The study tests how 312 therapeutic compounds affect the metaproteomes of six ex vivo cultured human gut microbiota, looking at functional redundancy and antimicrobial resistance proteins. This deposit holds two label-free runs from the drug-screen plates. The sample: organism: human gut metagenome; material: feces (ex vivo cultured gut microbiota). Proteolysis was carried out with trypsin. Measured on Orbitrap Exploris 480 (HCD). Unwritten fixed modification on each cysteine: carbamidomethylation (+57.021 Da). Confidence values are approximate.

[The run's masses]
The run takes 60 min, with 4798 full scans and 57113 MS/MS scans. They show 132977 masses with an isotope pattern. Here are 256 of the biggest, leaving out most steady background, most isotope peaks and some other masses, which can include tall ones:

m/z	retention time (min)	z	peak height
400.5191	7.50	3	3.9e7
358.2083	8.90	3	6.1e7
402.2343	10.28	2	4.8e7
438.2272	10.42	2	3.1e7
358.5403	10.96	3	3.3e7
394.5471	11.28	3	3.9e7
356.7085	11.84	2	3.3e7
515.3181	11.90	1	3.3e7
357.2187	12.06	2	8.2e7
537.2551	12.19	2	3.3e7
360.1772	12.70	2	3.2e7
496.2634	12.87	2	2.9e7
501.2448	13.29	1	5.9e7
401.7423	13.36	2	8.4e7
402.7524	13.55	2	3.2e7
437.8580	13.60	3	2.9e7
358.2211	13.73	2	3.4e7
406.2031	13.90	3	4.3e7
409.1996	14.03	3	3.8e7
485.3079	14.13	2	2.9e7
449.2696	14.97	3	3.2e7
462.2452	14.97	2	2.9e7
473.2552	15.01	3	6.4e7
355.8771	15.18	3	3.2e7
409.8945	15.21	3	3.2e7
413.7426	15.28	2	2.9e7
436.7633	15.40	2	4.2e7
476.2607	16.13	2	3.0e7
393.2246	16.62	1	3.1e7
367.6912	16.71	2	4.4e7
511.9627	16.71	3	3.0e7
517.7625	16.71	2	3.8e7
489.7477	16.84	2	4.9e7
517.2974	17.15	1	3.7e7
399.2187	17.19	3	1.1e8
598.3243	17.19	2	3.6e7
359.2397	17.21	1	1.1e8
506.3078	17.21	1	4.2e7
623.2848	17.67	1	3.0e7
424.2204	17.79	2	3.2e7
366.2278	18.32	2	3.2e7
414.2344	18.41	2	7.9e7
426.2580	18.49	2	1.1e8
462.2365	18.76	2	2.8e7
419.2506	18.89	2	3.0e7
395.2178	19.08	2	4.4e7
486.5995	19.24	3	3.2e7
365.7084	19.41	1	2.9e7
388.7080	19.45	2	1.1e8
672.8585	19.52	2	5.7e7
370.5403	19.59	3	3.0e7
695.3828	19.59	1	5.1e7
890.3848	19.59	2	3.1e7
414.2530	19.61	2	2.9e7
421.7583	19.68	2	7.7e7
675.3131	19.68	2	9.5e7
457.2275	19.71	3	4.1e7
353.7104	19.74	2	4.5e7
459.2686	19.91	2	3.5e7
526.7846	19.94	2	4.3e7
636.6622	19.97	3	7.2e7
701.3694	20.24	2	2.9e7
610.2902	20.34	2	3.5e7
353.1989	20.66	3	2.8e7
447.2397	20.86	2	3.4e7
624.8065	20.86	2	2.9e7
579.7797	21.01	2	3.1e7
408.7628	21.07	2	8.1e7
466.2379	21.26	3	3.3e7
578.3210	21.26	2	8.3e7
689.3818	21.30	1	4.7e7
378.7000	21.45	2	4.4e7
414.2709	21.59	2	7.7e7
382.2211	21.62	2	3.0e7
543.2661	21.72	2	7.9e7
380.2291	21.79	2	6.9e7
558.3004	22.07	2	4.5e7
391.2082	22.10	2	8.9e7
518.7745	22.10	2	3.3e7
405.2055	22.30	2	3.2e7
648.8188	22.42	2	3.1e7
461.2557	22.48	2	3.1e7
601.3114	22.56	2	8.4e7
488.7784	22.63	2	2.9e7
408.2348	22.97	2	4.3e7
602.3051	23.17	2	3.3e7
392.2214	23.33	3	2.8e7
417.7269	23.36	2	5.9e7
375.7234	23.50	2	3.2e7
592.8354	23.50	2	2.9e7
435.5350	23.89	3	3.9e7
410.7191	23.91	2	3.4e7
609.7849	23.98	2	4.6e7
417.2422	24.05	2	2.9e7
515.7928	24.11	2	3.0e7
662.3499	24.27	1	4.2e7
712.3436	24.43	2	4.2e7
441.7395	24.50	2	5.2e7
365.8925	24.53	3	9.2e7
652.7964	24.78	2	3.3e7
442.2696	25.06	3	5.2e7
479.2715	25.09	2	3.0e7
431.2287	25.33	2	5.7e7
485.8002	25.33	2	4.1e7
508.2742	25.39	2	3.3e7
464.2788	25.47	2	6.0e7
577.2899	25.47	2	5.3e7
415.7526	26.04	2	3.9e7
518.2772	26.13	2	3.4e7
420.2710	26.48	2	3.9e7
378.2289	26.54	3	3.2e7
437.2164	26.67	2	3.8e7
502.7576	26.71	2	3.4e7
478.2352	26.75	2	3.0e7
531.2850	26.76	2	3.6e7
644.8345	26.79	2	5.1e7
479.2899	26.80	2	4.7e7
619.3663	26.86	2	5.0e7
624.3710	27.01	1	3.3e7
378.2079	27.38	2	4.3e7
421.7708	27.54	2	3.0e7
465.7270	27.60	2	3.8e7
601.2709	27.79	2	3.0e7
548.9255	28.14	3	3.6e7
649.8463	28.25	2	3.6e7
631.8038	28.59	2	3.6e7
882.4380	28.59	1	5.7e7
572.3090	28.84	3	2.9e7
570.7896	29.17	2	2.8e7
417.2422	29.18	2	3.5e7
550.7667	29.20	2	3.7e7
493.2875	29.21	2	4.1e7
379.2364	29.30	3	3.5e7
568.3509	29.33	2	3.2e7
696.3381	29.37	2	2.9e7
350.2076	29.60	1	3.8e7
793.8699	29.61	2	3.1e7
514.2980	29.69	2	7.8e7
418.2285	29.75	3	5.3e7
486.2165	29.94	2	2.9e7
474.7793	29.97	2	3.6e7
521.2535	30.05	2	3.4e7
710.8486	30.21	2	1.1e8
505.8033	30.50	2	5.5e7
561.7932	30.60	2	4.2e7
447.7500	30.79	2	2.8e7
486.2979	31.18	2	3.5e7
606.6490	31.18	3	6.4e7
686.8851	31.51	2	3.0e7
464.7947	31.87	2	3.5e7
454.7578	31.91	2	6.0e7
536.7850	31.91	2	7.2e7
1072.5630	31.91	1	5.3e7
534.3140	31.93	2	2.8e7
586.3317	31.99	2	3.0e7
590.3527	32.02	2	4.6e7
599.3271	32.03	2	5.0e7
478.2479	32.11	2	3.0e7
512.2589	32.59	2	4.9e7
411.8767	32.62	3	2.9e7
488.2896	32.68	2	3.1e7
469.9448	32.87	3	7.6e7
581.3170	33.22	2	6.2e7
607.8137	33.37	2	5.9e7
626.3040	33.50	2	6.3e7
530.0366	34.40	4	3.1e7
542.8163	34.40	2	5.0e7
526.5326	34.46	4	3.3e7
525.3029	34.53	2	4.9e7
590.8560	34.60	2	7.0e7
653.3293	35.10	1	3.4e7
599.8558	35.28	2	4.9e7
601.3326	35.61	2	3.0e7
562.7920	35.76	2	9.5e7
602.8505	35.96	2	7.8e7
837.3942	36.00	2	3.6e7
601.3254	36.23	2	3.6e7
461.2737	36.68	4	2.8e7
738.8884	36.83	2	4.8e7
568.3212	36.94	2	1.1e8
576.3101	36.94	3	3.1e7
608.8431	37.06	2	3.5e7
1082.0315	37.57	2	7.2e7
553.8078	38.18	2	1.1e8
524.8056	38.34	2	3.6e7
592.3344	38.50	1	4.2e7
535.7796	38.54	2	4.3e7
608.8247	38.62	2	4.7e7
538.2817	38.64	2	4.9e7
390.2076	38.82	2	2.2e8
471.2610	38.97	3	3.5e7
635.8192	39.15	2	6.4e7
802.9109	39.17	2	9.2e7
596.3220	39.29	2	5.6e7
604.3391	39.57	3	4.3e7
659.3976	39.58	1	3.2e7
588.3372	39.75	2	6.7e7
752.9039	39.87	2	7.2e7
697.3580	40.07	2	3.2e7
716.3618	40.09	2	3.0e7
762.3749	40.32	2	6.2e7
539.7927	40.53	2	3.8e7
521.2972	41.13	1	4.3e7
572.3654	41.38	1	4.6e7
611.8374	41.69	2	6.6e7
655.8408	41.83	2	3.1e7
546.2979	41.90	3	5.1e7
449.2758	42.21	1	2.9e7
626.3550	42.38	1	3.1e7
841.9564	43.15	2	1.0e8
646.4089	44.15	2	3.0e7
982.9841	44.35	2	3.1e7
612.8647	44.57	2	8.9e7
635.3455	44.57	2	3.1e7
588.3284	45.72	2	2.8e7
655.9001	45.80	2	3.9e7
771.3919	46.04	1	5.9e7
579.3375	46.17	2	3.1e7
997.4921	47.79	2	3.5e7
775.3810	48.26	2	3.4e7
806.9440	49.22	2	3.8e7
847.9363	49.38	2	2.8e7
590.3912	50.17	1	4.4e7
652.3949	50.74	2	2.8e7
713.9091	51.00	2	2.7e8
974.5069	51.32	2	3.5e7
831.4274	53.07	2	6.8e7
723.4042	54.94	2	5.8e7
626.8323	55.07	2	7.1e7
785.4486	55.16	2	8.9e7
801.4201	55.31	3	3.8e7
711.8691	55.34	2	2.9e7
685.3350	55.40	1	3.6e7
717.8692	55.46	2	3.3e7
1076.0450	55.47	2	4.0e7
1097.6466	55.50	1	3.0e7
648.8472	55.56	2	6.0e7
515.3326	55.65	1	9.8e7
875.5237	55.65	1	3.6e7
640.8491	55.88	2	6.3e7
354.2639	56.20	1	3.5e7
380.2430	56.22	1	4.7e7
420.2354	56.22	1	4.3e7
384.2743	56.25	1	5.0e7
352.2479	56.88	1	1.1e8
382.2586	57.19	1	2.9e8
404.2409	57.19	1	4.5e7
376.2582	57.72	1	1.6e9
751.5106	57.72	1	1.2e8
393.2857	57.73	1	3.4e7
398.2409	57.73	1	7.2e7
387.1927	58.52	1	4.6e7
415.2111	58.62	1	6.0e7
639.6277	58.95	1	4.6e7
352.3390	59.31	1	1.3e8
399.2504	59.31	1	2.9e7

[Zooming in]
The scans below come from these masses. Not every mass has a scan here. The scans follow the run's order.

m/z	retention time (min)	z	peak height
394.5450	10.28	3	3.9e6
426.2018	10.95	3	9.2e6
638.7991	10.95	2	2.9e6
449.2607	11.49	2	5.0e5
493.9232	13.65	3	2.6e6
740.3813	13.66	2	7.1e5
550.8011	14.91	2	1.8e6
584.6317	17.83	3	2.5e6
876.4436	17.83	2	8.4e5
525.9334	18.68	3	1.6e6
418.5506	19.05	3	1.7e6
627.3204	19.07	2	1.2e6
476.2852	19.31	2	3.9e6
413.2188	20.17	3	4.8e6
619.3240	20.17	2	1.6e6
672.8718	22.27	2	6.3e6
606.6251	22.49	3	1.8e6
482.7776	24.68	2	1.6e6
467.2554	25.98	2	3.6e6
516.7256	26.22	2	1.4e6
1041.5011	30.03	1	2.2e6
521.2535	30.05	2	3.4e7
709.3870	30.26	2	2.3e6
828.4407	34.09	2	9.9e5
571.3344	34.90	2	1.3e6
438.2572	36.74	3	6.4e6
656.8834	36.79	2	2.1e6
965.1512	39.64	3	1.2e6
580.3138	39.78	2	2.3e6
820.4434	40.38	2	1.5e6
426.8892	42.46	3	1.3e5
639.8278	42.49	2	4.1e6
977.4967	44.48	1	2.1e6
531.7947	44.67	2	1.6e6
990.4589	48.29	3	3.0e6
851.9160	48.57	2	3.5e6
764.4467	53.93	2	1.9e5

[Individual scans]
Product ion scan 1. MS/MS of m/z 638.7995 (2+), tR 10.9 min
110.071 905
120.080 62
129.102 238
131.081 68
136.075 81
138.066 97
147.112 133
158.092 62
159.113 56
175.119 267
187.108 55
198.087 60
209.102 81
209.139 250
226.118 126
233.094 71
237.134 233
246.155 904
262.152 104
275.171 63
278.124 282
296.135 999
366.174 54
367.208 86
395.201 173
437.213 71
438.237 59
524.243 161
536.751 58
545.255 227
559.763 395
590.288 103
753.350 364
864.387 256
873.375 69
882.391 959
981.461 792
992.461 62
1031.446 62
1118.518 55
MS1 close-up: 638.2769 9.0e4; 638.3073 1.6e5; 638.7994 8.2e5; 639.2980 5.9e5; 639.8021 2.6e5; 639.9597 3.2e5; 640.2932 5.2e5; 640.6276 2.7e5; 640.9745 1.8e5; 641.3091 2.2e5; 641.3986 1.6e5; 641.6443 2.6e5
Assignments: 175.119: y(1), 246.155: y(2), 590.288: y(5), 753.350: y(6), 882.391: y(7), 981.461: y(8), 1118.518: y(9), 559.763: y(9)++, 296.135: b(3), 395.201: b(4), 524.243: b(5), 1031.446: b(9), 158.092: y(1)-NH3, 864.387: y(7)-H2O, 278.124: b(3)-H2O, 131.081: a(2), 367.208: a(4), 209.102: AH internal, 209.139: HV-CO internal, 237.134: HV internal, 366.174: HVE internal, 437.213: AHVE internal, 110.071: imm. H, 136.075: imm. Y
Peptide call: SAHVEYQTDAR
Estimated confidence: 99%

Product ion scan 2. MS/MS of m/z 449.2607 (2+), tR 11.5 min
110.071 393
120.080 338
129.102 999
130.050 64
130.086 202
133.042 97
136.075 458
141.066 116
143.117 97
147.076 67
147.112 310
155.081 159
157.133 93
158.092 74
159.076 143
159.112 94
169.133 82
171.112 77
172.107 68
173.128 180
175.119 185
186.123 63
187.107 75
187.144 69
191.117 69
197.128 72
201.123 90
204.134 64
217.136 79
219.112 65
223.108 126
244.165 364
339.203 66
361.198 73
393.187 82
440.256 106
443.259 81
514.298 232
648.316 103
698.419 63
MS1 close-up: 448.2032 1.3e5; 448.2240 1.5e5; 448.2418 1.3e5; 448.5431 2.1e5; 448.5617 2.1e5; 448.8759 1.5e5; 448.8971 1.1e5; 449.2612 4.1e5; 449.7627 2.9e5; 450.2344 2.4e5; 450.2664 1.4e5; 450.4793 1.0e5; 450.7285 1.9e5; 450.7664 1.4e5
Assignments: 147.112: y(1), 244.165: y(2), 443.259: y(5), 514.298: y(6), 698.419: y(8), 129.102: y(1)-H2O, 130.086: y(1)-NH3, 172.107: a(2), 440.256: precursor-H2O++
Peptide call: QAAIAAGAPK
Estimated confidence: 99%

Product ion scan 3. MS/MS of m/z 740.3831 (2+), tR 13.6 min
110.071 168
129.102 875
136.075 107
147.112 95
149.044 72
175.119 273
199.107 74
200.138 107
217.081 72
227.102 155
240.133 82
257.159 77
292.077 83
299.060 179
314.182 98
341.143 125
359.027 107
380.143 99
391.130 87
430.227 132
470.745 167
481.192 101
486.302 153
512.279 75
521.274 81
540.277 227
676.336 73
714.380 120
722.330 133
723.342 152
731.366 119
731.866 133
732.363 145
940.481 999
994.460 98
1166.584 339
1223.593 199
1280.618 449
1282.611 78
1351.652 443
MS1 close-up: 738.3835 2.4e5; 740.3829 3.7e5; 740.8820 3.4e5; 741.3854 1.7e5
Assignments: 175.119: y(1), 486.302: y(4), 714.380: y(6), 940.481: y(8), 470.745: y(8)++, 1166.584: y(10), 1223.593: y(11), 1280.618: y(12), 1351.652: y(13), 676.336: y(13)++, 200.138: b(2), 257.159: b(3), 314.182: b(4), 540.277: b(6), 994.460: b(10), 240.133: b(3)-NH3, 512.279: a(6), 731.366: precursor-H2O++, 731.866: precursor-NH3++, 199.107: PT internal, 227.102: PE internal, 341.143: PEN internal, 732.363: precursor-NH3++ isotope
Peptide call: KAGGPEPENNPTLR
Estimated confidence: 99%

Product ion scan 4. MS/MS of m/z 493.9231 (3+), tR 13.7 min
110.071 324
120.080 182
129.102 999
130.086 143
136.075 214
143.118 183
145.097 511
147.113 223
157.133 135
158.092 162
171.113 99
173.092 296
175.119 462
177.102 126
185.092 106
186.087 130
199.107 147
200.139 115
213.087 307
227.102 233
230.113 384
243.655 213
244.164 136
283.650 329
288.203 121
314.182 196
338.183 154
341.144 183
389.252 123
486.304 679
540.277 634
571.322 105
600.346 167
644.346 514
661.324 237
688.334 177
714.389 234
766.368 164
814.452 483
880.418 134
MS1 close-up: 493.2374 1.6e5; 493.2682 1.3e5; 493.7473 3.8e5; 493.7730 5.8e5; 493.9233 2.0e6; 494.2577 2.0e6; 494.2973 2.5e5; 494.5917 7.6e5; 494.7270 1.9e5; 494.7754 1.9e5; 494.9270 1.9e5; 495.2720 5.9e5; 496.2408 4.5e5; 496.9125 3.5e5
Same neutral mass as scan 3, at another charge and at about the same time. Shared peaks include that scan's b(2), b(4), b(6), y(1), y(4) and y(6).
Assignments: 175.119: y(1), 288.203: y(2), 389.252: y(3), 486.304: y(4), 243.655: y(4)++, 600.346: y(5), 714.389: y(6), 200.139: b(2), 314.182: b(4), 540.277: b(6), 766.368: b(8), 880.418: b(9), 158.092: y(1)-NH3, 120.080: b(3)-H2O++, 186.087: AGG internal, 341.144: PEN internal
Peptide call: KAGGPEPENNPTLR
Estimated confidence: 99%

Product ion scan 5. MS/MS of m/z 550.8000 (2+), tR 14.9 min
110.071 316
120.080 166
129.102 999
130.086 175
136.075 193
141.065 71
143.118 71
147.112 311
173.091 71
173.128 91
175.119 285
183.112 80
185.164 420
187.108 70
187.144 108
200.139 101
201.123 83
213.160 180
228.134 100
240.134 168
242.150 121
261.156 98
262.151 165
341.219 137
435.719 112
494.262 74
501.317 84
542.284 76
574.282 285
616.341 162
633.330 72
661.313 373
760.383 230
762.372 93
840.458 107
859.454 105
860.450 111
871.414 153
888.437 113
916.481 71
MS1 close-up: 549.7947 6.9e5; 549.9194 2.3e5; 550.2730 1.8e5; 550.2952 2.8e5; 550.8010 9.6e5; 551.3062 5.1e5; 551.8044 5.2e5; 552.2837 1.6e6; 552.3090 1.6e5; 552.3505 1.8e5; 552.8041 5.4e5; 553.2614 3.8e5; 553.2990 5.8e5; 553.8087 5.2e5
Assignments: 147.112: y(1), 261.156: y(2), 574.282: y(5), 661.313: y(6), 760.383: y(7), 888.437: y(8), 213.160: b(2), 341.219: b(3), 129.102: y(1)-H2O, 130.086: y(1)-NH3, 871.414: y(8)-NH3, 435.719: y(8)-H2O++, 185.164: a(2), 542.284: precursor-NH3++, 187.108: VS internal, 200.139: QV-CO internal, 228.134: QV internal, 242.150: LQ internal
Peptide call: VLQVSPSENK
Estimated confidence: 99%

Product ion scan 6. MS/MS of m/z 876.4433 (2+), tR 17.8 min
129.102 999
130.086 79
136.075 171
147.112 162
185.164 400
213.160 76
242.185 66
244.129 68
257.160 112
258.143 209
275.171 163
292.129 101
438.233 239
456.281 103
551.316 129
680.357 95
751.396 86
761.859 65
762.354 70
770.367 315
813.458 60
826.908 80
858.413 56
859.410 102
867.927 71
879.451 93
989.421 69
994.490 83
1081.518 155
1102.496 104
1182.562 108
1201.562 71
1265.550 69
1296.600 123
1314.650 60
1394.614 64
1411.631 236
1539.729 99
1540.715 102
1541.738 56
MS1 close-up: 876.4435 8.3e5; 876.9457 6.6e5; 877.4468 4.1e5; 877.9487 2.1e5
Assignments: 147.112: y(1), 275.171: y(2), 438.233: y(3), 551.316: y(4), 680.357: y(5), 751.396: y(6), 879.451: y(7), 994.490: y(8), 1081.518: y(9), 1182.562: y(10), 1296.600: y(11), 1411.631: y(12), 1539.729: y(13), 770.367: y(13)++, 826.908: y(14)++, 213.160: b(2), 456.281: b(4), 1201.562: b(11), 1314.650: b(12), 129.102: y(1)-H2O, 130.086: y(1)-NH3, 257.160: y(2)-H2O, 258.143: y(2)-NH3, 1394.614: y(12)-NH3, 761.859: y(13)-NH3++, 185.164: a(2), 867.927: precursor-NH3++, 242.185: IK internal, 244.129: KD internal, 292.129: YQ internal, 136.075: imm. Y, 762.354: y(13)-NH3++ isotope
Peptide call: VIKDNTSDQAELYQK
Estimated confidence: 99%

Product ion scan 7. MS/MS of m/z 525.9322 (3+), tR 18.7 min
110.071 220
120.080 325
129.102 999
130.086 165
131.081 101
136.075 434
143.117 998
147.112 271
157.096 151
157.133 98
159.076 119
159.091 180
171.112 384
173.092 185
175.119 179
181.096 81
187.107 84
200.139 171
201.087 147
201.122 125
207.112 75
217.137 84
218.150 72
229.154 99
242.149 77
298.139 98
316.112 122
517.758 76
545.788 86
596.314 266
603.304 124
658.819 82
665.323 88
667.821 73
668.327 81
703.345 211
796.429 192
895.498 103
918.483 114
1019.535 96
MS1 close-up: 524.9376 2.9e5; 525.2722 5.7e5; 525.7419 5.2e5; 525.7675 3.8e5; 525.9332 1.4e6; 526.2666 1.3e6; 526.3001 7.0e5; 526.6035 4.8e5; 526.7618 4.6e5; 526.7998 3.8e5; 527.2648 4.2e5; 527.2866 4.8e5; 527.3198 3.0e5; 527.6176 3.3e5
Assignments: 147.112: y(1), 218.150: y(2), 918.483: y(8), 1019.535: y(9), 545.788: y(10)++, 603.304: y(11)++, 667.821: y(12)++, 703.345: y(13)++, 171.112: b(2), 242.149: b(3), 129.102: y(1)-H2O, 130.086: y(1)-NH3, 200.139: y(2)-H2O, 201.122: y(2)-NH3, 658.819: y(12)-H2O++, 143.117: a(2), 316.112: AED internal, 668.327: y(12)++ isotope
Peptide call: GLAEDATDEEKKAAK
Estimated confidence: 99%

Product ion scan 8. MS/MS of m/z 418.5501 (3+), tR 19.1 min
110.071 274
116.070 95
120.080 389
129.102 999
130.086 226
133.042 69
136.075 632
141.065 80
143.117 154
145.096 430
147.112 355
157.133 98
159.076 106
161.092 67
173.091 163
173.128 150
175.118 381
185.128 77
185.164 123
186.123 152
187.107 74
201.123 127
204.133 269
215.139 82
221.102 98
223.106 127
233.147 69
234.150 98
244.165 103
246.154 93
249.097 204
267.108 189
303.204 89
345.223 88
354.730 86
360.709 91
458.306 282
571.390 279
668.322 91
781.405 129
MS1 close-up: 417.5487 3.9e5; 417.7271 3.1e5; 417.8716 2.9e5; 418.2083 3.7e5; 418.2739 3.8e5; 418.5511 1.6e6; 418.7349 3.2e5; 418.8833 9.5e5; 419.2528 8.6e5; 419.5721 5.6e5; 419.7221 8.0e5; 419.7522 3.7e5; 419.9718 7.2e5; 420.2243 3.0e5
Assignments: 147.112: y(1), 204.133: y(2), 303.204: y(3), 668.322: y(6), 781.405: y(7), 173.091: b(2), 129.102: y(1)-H2O, 130.086: y(1)-NH3, 186.123: y(2)-H2O, 187.107: y(2)-NH3, 145.096: a(2), 136.075: imm. Y
Peptide call: TADGKLDSYVGK
Estimated confidence: 99%

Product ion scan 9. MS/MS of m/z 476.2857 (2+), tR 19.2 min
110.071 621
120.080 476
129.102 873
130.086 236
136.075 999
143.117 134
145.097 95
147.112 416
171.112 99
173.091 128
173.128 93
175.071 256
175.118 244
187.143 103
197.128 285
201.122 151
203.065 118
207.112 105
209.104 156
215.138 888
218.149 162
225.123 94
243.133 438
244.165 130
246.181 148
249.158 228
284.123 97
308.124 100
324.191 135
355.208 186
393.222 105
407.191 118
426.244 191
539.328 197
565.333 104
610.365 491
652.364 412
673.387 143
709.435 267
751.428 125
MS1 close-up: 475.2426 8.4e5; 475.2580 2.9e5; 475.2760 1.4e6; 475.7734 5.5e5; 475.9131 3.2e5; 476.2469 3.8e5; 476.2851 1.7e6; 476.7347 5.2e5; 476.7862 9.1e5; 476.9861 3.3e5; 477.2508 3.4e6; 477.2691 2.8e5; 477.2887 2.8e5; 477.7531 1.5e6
Assignments: 147.112: y(1), 218.149: y(2), 355.208: y(3), 426.244: y(4), 539.328: y(5), 610.365: y(6), 709.435: y(7), 243.133: b(2), 129.102: y(1)-H2O, 130.086: y(1)-NH3, 201.122: y(2)-NH3, 225.123: b(2)-H2O, 324.191: b(3)-H2O, 215.138: a(2), 143.117: VA-CO internal, 171.112: VA internal, 209.104: AH internal, 393.222: ALAH internal, 110.071: imm. H
Peptide call: ELVALAHAK
Estimated confidence: 99%

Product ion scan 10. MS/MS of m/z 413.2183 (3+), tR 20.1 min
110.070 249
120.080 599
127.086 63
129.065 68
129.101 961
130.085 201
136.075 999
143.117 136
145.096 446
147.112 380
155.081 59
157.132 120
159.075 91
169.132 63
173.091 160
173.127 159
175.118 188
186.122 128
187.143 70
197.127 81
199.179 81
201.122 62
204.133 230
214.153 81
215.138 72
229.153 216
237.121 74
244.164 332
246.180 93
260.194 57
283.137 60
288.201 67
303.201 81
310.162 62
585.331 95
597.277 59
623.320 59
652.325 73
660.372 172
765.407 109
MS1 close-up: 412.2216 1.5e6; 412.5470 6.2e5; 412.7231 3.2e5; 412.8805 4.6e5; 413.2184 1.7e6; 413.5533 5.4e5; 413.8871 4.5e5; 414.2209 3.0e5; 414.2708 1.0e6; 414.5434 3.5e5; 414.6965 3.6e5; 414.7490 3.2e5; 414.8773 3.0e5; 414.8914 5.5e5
Assignments: 147.112: y(1), 204.133: y(2), 303.201: y(3), 652.325: y(6), 765.407: y(7), 173.091: b(2), 237.121: b(5)++, 129.101: y(1)-H2O, 130.085: y(1)-NH3, 186.122: y(2)-H2O, 155.081: b(2)-H2O, 145.096: a(2), 136.075: imm. Y
Peptide call: TADGKLDAYVGK
Estimated confidence: 99%

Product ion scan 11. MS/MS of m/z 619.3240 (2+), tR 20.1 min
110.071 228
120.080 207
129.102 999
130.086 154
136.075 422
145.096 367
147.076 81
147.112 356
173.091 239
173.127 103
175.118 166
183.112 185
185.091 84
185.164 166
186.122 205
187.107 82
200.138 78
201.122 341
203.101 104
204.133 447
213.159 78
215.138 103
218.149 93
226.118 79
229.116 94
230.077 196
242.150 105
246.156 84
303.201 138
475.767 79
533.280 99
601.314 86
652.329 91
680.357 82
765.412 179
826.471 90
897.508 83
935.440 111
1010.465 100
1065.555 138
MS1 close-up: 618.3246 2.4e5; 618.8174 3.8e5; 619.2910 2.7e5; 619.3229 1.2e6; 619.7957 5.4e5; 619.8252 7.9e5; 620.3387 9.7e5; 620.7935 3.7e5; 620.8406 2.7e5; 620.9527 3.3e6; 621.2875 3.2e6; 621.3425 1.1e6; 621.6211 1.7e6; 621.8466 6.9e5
The same neutral mass as scan 10, in a different charge state and at about the same time. Shared peaks include that scan's b(2), y(1), y(2), y(3), y(6) and y(7).
Assignments: 147.112: y(1), 204.133: y(2), 303.201: y(3), 652.329: y(6), 765.412: y(7), 475.767: y(9)++, 1065.555: y(10), 533.280: y(10)++, 173.091: b(2), 935.440: b(9), 129.102: y(1)-H2O, 130.086: y(1)-NH3, 186.122: y(2)-H2O, 187.107: y(2)-NH3, 145.096: a(2), 201.122: LD-CO internal, 229.116: LD internal, 136.075: imm. Y
Peptide call: TADGKLDAYVGK
Estimated confidence: 99%

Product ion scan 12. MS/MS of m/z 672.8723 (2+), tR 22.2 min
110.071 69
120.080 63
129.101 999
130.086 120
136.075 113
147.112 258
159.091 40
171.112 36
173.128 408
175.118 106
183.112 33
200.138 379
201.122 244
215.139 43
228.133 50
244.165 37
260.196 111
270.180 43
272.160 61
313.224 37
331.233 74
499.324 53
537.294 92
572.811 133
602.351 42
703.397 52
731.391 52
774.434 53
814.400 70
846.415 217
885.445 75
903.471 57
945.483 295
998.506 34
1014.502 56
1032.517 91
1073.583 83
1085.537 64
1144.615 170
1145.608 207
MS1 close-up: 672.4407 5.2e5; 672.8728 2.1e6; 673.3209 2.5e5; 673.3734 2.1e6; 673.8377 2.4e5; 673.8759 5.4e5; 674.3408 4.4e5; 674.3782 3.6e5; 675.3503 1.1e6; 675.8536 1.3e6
Assignments: -
Peptide call: unassigned

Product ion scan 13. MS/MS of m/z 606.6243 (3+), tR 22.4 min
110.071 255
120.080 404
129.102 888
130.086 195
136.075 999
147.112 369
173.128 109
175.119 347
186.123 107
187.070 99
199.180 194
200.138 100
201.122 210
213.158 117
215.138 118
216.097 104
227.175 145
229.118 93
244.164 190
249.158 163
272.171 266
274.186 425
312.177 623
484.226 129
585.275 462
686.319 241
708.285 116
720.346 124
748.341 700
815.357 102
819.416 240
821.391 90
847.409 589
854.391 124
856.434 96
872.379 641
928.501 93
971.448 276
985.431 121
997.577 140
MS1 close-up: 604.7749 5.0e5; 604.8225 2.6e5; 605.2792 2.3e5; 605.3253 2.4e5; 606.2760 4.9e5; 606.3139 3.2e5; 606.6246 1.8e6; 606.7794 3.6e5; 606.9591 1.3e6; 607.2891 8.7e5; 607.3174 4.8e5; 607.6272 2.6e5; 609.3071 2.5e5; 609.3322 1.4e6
Assignments: 175.119: y(1), 312.177: y(2), 484.226: y(4), 686.319: y(6), 815.357: y(7), 872.379: y(8), 971.448: y(9), 585.275: b(5), 748.341: b(6), 847.409: b(7), 720.346: a(6), 819.416: a(7), 187.070: GE internal, 110.071: imm. H, 136.075: imm. Y
Peptide call: ERAPMYVVGETTGDHR
Estimated confidence: 99%

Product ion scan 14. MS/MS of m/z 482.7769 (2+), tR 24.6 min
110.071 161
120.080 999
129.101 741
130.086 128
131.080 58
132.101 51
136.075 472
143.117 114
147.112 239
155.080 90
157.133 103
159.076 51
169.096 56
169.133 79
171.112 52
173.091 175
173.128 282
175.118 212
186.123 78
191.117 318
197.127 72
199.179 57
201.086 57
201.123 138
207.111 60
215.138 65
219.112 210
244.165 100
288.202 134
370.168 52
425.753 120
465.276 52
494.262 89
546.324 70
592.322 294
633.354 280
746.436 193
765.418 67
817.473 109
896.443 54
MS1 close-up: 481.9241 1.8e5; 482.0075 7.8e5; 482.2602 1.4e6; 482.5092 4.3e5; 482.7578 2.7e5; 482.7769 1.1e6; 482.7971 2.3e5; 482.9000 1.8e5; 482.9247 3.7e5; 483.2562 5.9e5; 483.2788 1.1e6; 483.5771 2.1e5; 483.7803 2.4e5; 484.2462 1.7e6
Assignments: 147.112: y(1), 546.324: y(5), 633.354: y(6), 746.436: y(7), 817.473: y(8), 219.112: b(2), 129.101: y(1)-H2O, 130.086: y(1)-NH3, 191.117: a(2), 120.080: imm. F
Peptide call: FAISAQTVK
Estimated confidence: 99%

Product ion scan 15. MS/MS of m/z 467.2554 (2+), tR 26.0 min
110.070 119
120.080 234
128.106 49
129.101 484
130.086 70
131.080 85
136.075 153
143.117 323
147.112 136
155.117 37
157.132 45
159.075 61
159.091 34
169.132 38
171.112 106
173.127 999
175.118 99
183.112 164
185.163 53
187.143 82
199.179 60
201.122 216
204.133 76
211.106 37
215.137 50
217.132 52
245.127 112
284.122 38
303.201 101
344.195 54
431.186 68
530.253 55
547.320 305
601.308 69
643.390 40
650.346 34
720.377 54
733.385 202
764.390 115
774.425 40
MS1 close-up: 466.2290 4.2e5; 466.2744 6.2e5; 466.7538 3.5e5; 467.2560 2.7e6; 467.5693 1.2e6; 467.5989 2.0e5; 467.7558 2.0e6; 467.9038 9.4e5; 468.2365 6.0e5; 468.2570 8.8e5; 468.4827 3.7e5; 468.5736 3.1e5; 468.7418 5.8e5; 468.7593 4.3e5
Assignments: 147.112: y(1), 204.133: y(2), 303.201: y(3), 547.320: y(5), 733.385: y(7), 201.122: b(2), 129.101: y(1)-H2O, 130.086: y(1)-NH3, 183.112: b(2)-H2O, 173.127: a(2), 143.117: VA-CO internal, 171.112: VA internal, 217.132: PF-CO internal, 245.127: PF internal, 284.122: ADP internal, 344.195: PFV internal, 431.186: ADPF internal, 120.080: imm. F
Peptide call: TVADPFVGK
Estimated confidence: 99%

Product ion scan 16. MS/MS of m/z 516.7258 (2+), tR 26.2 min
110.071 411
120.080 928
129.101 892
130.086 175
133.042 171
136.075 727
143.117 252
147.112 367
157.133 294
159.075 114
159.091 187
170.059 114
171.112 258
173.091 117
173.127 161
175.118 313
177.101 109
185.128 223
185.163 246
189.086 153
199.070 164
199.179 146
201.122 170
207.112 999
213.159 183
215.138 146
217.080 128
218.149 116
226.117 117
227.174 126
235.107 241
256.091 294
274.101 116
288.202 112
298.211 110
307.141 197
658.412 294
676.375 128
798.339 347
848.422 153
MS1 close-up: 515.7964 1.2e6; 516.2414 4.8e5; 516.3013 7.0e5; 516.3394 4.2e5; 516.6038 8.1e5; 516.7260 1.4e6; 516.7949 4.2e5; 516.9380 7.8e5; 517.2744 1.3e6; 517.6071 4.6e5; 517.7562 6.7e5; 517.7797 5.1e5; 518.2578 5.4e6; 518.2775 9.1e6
Assignments: 147.112: y(1), 307.141: y(2), 798.339: y(7), 235.107: b(2), 129.101: y(1)-H2O, 130.086: y(1)-NH3, 207.112: a(2), 120.080: imm. F, 133.042: imm. C(cam)
Peptide call: SFGFDTACK
Estimated confidence: 40%
Also possible: something else (prob. 60%)

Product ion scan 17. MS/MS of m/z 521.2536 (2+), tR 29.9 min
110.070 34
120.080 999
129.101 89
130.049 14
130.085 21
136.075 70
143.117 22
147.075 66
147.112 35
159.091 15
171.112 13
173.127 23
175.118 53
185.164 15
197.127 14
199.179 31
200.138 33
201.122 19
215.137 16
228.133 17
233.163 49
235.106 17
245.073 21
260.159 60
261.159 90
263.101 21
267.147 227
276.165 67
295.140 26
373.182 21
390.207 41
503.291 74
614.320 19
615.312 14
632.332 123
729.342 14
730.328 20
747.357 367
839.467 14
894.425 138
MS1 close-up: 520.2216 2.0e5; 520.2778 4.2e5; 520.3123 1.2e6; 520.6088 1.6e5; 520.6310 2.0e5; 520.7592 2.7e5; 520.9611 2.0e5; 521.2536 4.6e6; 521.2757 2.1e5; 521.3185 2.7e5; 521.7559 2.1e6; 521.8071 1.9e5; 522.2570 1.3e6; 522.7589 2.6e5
Assignments: 175.118: y(1), 276.165: y(2), 390.207: y(3), 503.291: y(4), 632.332: y(5), 747.357: y(6), 894.425: y(7), 295.140: b(2), 373.182: y(3)-NH3, 614.320: y(5)-H2O, 729.342: y(6)-H2O, 730.328: y(6)-NH3, 267.147: a(2), 200.138: LN-CO internal, 228.133: LN internal, 235.106: FN(+0.98)-CO internal, 245.073: N(+0.98)E internal, 263.101: FN(+0.98) internal, 120.080: imm. F
Peptide call: FFN(+0.98)ELNTR
Estimated confidence: 99%

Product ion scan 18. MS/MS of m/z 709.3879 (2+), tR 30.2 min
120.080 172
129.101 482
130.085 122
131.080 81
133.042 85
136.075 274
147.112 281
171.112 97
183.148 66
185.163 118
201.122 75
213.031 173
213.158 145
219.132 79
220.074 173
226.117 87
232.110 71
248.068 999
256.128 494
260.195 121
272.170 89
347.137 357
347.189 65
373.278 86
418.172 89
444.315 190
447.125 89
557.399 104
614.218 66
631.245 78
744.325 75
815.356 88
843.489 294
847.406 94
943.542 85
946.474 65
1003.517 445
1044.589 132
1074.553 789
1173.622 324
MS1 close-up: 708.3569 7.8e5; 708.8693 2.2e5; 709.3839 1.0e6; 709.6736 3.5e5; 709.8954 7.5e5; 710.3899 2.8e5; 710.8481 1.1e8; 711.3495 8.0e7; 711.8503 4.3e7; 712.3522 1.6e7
Assignments: 147.112: y(1), 347.189: y(3), 943.542: y(9), 1044.589: y(10), 129.101: y(1)-H2O, 130.085: y(1)-NH3
Peptide call: MNKTELIAAVAEK
Estimated confidence: 90%

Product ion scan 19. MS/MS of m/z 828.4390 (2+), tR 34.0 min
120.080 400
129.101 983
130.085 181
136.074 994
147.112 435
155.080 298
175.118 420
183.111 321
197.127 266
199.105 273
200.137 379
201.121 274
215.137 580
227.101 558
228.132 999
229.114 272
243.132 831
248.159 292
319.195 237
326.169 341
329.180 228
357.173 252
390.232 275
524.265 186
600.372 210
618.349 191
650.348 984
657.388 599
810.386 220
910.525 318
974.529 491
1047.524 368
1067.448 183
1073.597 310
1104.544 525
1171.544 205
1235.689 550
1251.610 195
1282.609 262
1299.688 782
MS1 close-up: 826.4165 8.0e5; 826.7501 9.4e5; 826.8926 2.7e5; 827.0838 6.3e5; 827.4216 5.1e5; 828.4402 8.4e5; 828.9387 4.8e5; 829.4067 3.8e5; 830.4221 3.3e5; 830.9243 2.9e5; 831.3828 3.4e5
Assignments: 147.112: y(1), 248.159: y(2), 319.195: y(3), 390.232: y(4), 600.372: y(6), 657.388: y(7), 974.529: y(10), 1073.597: y(11), 1299.688: y(13), 650.348: y(13)++, 228.132: b(3), 357.173: b(4), 129.101: y(1)-H2O, 130.085: y(1)-NH3, 910.525: y(10)-CH4SO, 1235.689: y(13)-CH4SO, 618.349: y(13)-CH4SO++, 200.137: a(3), 329.180: a(4), 326.169: VEP internal
Peptide call: AGVEPEVM(+15.99)GLGPIAATK
Estimated confidence: 99%

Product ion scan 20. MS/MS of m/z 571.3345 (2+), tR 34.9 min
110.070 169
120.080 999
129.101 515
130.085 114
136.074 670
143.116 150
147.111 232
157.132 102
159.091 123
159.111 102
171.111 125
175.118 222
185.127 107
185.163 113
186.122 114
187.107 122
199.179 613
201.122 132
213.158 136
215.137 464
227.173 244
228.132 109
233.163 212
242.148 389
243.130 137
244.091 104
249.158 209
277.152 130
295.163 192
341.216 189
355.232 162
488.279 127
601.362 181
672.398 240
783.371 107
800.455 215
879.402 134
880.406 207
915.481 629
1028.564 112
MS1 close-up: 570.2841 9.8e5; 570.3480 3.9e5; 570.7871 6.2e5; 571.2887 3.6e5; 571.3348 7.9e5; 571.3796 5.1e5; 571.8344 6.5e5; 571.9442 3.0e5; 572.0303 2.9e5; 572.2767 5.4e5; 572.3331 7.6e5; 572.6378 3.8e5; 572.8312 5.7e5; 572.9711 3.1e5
Assignments: 175.118: y(1), 488.279: y(4), 601.362: y(5), 672.398: y(6), 800.455: y(7), 915.481: y(8), 1028.564: y(9), 227.173: b(2), 199.179: a(2)
Peptide call: LLDQALLAER
Estimated confidence: 99%

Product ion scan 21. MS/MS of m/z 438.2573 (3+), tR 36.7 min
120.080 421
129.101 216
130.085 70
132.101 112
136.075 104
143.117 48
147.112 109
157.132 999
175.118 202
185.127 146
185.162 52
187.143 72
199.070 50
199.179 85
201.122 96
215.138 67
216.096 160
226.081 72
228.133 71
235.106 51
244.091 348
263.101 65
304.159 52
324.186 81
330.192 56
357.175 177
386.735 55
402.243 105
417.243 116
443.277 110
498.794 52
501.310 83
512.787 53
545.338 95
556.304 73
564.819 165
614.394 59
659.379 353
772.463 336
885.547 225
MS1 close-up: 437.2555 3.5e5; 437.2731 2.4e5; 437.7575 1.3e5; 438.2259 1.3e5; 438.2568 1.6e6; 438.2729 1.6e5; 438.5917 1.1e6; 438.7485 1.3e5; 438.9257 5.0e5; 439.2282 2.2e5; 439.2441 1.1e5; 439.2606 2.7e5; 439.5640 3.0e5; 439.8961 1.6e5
Assignments: 175.118: y(1), 304.159: y(2), 417.243: y(3), 545.338: y(4), 659.379: y(5), 330.192: y(5)++, 772.463: y(6), 386.735: y(6)++, 885.547: y(7), 443.277: y(7)++, 564.819: y(9)++, 185.127: b(2), 498.794: y(8)-H2O++, 556.304: y(9)-NH3++, 157.132: a(2), 216.096: NE-CO internal, 226.081: NE-H2O internal, 228.133: IN internal, 244.091: NE internal, 357.175: INE internal
Peptide call: AINELINKLER
Estimated confidence: 99%

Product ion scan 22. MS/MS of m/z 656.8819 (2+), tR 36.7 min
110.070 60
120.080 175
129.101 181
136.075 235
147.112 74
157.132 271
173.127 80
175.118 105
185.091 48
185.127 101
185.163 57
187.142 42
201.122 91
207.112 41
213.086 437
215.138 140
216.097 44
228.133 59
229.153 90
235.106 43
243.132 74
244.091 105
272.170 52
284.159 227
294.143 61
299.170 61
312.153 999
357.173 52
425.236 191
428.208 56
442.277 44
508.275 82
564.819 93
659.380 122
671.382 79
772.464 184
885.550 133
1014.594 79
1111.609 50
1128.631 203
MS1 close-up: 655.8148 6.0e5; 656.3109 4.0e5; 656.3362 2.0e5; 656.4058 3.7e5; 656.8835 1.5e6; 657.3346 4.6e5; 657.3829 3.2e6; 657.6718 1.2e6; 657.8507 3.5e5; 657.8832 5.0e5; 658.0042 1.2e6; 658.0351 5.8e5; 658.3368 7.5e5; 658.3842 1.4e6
Same neutral mass as scan 21, in a different charge state and at about the same time. Recurring here: scan 21's b(2), y(1), y(5), y(6), y(7) and y(9)++.
Assignments: 175.118: y(1), 659.380: y(5), 772.464: y(6), 885.550: y(7), 1014.594: y(8), 1128.631: y(9), 564.819: y(9)++, 185.127: b(2), 299.170: b(3), 428.208: b(4), 1111.609: y(9)-NH3, 157.132: a(2), 357.173: INE internal
Peptide call: AINELINKLER
Estimated confidence: 99%

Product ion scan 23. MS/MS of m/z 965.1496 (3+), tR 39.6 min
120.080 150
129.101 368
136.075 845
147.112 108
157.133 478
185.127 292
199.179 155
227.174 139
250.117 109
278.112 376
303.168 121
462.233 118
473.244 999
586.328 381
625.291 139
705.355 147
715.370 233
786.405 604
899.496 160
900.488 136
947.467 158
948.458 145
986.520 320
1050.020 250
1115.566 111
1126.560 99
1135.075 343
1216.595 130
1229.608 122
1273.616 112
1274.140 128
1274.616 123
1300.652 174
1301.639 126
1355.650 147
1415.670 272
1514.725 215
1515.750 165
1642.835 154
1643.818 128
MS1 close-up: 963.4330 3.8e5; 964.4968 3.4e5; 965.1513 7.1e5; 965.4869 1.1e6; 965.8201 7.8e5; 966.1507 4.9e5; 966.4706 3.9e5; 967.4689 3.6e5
Assignments: 473.244: y(4), 586.328: y(5), 715.370: y(6), 786.405: y(7), 899.496: y(8), 986.520: y(9), 1115.566: y(10), 1229.608: y(11), 1300.652: y(12), 1415.670: y(13), 1514.725: y(14), 1642.835: y(15), 1050.020: y(20)++, 1135.075: y(22)++, 1216.595: y(23)++, 1273.616: y(24)++, 185.127: b(2), 462.233: b(4), 625.291: b(5), 1126.560: y(22)-NH3++, 157.133: a(2), 250.117: YN-CO internal, 278.112: YN internal, 136.075: imm. Y
Peptide call: AIYNYGIGGNEVKVDANESIAEIPSNR
Estimated confidence: 99%

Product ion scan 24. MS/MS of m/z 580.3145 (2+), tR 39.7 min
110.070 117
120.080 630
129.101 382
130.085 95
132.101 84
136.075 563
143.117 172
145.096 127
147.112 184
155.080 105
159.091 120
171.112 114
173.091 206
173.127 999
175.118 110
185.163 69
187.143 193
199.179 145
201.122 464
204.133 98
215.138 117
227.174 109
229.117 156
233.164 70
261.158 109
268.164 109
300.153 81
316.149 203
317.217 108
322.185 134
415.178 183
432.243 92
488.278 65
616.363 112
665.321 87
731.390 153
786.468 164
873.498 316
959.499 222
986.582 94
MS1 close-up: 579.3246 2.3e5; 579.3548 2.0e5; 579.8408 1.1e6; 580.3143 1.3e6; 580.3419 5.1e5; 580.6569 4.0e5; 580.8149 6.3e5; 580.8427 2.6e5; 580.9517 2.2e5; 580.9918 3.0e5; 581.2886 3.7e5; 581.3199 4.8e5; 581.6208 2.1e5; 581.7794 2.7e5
Assignments: 147.112: y(1), 204.133: y(2), 317.217: y(3), 432.243: y(4), 731.390: y(7), 959.499: y(9), 201.122: b(2), 316.149: b(3), 129.101: y(1)-H2O, 130.085: y(1)-NH3, 173.127: a(2), 300.153: DIA internal, 415.178: DIAD internal
Peptide call: SIDIADIDIGK
Estimated confidence: 98%

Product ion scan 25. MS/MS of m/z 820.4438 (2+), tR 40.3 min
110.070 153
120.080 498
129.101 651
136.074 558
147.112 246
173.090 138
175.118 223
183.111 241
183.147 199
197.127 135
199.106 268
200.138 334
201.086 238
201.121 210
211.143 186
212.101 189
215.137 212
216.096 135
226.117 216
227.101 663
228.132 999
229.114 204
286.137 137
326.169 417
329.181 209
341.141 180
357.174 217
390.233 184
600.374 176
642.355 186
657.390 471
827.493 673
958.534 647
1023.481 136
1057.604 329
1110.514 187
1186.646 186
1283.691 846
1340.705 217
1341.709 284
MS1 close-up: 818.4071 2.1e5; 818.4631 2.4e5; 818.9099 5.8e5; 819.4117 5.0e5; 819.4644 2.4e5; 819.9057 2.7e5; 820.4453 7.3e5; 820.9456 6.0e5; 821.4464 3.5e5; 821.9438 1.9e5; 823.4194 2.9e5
Compared with scan 19, this peptide measures about 15.99 Da lighter. Shared peaks include scan 19's b(3), b(4), y(1), y(4), y(6) and y(7). Moved by the same mass, divided by the ion's charge: scan 19's y(10) to 958.534, y(11) to 1057.604, y(13) to 1283.691, y(13)++ to 642.355.
Assignments: 147.112: y(1), 390.233: y(4), 600.374: y(6), 657.390: y(7), 827.493: y(9), 958.534: y(10), 1057.604: y(11), 1186.646: y(12), 1283.691: y(13), 642.355: y(13)++, 228.132: b(3), 357.174: b(4), 129.101: y(1)-H2O, 200.138: a(3), 329.181: a(4), 173.090: AT internal, 183.147: PI-CO internal, 199.106: EP-CO internal, 211.143: PI internal, 227.101: EP internal, 286.137: GVE internal, 326.169: VEP internal
Peptide call: AGVEPEVMGLGPIAATK
Estimated confidence: 99%

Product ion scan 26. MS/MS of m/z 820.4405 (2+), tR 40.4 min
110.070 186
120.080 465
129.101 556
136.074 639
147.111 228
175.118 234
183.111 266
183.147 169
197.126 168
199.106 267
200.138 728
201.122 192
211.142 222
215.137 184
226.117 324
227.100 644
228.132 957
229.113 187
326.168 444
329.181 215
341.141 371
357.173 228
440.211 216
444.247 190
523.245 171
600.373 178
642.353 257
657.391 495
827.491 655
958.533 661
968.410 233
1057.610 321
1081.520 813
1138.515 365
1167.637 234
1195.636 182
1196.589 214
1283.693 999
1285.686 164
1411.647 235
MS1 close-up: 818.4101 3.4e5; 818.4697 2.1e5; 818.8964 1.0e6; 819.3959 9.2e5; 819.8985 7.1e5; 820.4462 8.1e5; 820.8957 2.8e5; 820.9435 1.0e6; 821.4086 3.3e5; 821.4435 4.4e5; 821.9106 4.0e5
The same precursor as scan 25 and at about the same time. The peaks in common include scan 25's y(1), y(6), y(7), y(9), y(10), y(11), y(13) and y(13)++.
Assignments: 147.111: y(1), 600.373: y(6), 657.391: y(7), 827.491: y(9), 958.533: y(10), 1057.610: y(11), 1283.693: y(13), 642.353: y(13)++, 228.132: b(3), 357.173: b(4), 129.101: y(1)-H2O, 200.138: a(3), 329.181: a(4), 326.168: VEP internal
Peptide call: AGVEPEVMGLGPIAATK
Estimated confidence: 99%

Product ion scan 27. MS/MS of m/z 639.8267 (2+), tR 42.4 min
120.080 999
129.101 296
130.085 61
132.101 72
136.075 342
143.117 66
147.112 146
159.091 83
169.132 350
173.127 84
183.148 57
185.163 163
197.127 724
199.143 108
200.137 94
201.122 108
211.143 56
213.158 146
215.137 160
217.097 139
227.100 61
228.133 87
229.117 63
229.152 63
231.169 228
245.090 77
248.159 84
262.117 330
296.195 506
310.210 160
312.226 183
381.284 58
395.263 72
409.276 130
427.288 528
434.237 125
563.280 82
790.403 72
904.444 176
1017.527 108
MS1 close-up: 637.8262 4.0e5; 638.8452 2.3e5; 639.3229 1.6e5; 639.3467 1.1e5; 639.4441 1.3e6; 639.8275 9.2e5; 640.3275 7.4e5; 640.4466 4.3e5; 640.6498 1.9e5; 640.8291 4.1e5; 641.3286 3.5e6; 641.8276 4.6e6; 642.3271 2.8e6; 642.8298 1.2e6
Assignments: 147.112: y(1), 248.159: y(2), 434.237: y(3), 563.280: y(4), 790.403: y(6), 904.444: y(7), 1017.527: y(8), 262.117: b(2), 129.101: y(1)-H2O, 130.085: y(1)-NH3, 245.090: b(2)-NH3, 120.080: imm. F, 159.091: imm. W
Peptide call: FNINNLEWTK
Estimated confidence: 99%

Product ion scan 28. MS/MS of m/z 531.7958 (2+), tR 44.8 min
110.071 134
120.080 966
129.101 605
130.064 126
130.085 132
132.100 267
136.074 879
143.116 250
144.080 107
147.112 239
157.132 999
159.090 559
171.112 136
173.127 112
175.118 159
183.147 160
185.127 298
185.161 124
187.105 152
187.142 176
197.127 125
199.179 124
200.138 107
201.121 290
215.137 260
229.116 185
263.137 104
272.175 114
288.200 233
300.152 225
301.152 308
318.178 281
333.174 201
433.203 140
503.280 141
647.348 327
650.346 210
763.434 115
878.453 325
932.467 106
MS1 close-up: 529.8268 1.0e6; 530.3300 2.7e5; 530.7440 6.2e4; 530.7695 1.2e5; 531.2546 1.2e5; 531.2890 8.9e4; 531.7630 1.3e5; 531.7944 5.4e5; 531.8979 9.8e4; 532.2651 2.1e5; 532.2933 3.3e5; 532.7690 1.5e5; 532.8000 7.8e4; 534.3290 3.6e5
Assignments: 147.112: y(1), 333.174: y(3), 503.280: y(5), 650.346: y(6), 763.434: y(7), 878.453: y(8), 185.127: b(2), 300.152: b(3), 129.101: y(1)-H2O, 130.085: y(1)-NH3, 157.132: a(2), 318.178: LFG internal, 433.203: DLFG internal, 120.080: imm. F
Peptide call: AIDLFGIADK
Estimated confidence: 99%

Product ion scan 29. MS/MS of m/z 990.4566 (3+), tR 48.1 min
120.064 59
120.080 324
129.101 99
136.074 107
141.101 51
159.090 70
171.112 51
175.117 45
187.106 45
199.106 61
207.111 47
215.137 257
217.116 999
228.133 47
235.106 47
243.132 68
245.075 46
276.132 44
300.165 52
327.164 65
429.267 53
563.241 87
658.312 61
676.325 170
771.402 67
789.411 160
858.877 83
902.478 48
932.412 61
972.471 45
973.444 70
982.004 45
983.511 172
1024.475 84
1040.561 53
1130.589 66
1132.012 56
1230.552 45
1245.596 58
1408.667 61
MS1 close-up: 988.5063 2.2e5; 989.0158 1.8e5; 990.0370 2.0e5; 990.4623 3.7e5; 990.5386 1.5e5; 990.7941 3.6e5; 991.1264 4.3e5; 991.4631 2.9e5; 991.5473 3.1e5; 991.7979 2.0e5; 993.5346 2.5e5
Assignments: 120.064: y(1), 217.116: y(2), 858.877: b(15)++, 932.412: b(16)++, 1024.475: b(18)++, 199.106: y(2)-H2O, 327.164: y(3)-H2O, 1230.552: b(22)-H2O++, 171.112: AV internal, 207.111: SF-CO internal, 235.106: SF internal, 245.075: ED internal, 276.132: FQ internal, 120.080: imm. F, 159.090: imm. W
Peptide call: AADNKKPVNSWTCEDFLAVDESFQPT
Estimated confidence: 60%
Also possible: something else (prob. 40%)

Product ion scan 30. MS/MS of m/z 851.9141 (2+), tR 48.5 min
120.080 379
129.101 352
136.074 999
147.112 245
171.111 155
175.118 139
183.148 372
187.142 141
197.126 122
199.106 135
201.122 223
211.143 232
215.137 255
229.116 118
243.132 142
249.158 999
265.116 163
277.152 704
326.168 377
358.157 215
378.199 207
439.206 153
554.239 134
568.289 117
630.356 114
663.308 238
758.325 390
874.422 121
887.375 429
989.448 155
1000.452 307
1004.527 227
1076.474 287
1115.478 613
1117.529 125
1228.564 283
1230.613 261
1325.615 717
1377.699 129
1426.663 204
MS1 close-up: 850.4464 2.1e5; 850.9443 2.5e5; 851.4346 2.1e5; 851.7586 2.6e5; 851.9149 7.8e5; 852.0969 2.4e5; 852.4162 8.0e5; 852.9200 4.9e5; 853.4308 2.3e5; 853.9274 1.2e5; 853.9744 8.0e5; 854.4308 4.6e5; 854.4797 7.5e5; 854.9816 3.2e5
Assignments: 147.112: y(1), 554.239: y(4), 758.325: y(6), 887.375: y(7), 1000.452: y(8), 1115.478: y(9), 1228.564: y(10), 1325.615: y(11), 663.308: y(11)++, 1426.663: y(12), 277.152: b(2), 378.199: b(3), 129.101: y(1)-H2O, 249.158: a(2), 171.111: TP-CO internal, 183.148: PL-CO internal, 199.106: TP internal, 201.122: LD-CO internal, 211.143: PL internal, 215.137: IE-CO internal, 229.116: LD internal, 243.132: IE internal, 265.116: YT internal, 326.168: PLD internal, 358.157: DIE internal, 568.289: PLDIE internal, 120.080: imm. F, 136.074: imm. Y
Peptide call: LYTPLDIEGFDYEK
Estimated confidence: 99%

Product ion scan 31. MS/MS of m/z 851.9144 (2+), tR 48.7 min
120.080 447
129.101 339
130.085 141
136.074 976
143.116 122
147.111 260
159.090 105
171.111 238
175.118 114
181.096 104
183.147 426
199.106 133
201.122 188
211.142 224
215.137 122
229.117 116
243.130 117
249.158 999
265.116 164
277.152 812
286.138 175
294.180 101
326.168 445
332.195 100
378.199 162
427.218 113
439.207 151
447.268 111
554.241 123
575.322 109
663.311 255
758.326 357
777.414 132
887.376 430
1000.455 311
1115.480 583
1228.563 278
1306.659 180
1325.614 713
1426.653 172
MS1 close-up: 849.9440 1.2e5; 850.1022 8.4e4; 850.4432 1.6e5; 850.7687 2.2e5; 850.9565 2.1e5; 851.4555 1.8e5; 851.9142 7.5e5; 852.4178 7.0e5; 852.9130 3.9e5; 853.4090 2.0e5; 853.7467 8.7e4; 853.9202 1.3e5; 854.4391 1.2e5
The same precursor as scan 30 and at about the same time. Shared peaks include scan 30's y(6), y(7), y(8), y(9), y(10), y(11), y(11)++ and y(12).
Assignments: 147.111: y(1), 554.241: y(4), 758.326: y(6), 887.376: y(7), 1000.455: y(8), 1115.480: y(9), 1228.563: y(10), 1325.614: y(11), 663.311: y(11)++, 1426.653: y(12), 277.152: b(2), 378.199: b(3), 129.101: y(1)-H2O, 130.085: y(1)-NH3, 249.158: a(2), 171.111: TP-CO internal, 181.096: TP-H2O internal, 183.147: PL-CO internal, 199.106: TP internal, 201.122: LD-CO internal, 211.142: PL internal, 215.137: IE-CO internal, 229.117: LD internal, 243.130: IE internal, 265.116: YT internal, 326.168: PLD internal, 427.218: TPLD internal, 120.080: imm. F, 136.074: imm. Y
Peptide call: LYTPLDIEGFDYEK
Estimated confidence: 99%

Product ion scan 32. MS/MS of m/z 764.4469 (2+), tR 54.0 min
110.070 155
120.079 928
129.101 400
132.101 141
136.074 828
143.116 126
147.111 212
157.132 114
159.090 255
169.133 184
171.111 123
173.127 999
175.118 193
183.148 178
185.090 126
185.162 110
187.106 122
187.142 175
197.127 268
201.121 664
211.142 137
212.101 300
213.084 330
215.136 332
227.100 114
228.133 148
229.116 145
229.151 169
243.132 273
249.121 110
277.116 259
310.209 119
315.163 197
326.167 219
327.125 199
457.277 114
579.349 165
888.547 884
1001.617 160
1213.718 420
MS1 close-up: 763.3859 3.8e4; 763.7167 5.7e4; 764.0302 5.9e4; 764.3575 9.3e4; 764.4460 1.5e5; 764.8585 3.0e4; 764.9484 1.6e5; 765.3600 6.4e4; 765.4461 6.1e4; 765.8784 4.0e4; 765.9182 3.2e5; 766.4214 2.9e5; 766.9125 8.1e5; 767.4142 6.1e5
Assignments: 147.111: y(1), 579.349: y(5), 888.547: y(8), 1213.718: y(11), 201.121: b(2), 315.163: b(3), 129.101: y(1)-H2O, 173.127: a(2), 169.133: PV-CO internal, 183.148: IP-CO internal, 185.090: PD-CO internal, 187.142: LT-CO internal, 197.127: PV internal, 211.142: IP internal, 212.101: NP internal, 213.084: PD internal, 215.136: LT internal, 228.133: IN internal, 229.116: DI internal, 310.209: IPV internal, 326.167: PDI internal, 327.125: NPD internal, 457.277: PVIF internal, 120.079: imm. F
Peptide call: SINPDIPVIFLTAK
Estimated confidence: 90%

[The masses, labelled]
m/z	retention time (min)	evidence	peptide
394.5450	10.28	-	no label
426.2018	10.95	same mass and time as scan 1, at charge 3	SAHVEYQTDAR
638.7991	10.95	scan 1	SAHVEYQTDAR
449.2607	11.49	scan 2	QAAIAAGAPK
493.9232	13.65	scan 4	KAGGPEPENNPTLR
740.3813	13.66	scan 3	KAGGPEPENNPTLR
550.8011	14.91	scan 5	VLQVSPSENK
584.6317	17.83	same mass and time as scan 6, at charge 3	VIKDNTSDQAELYQK
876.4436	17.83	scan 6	VIKDNTSDQAELYQK
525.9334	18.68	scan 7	GLAEDATDEEKKAAK
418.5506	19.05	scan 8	TADGKLDSYVGK
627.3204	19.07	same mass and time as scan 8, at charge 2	TADGKLDSYVGK
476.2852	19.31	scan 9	ELVALAHAK
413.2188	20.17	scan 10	TADGKLDAYVGK
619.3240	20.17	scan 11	TADGKLDAYVGK
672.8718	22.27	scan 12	no label
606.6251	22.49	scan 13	ERAPMYVVGETTGDHR
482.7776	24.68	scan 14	FAISAQTVK
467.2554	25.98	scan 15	TVADPFVGK
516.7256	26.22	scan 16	SFGFDTACK (only a guess)
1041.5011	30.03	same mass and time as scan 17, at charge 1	FFN(+0.98)ELNTR
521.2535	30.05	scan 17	FFN(+0.98)ELNTR
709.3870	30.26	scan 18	MNKTELIAAVAEK
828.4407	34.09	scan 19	AGVEPEVM(+15.99)GLGPIAATK
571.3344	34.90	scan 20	LLDQALLAER
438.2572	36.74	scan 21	AINELINKLER
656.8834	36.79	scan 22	AINELINKLER
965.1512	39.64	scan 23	AIYNYGIGGNEVKVDANESIAEIPSNR
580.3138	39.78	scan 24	SIDIADIDIGK
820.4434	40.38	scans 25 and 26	AGVEPEVMGLGPIAATK
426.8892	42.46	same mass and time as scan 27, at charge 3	FNINNLEWTK
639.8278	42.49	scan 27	FNINNLEWTK
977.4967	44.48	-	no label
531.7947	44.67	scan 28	AIDLFGIADK
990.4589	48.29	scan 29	AADNKKPVNSWTCEDFLAVDESFQPT (uncertain)
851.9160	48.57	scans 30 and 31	LYTPLDIEGFDYEK
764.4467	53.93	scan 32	SINPDIPVIFLTAK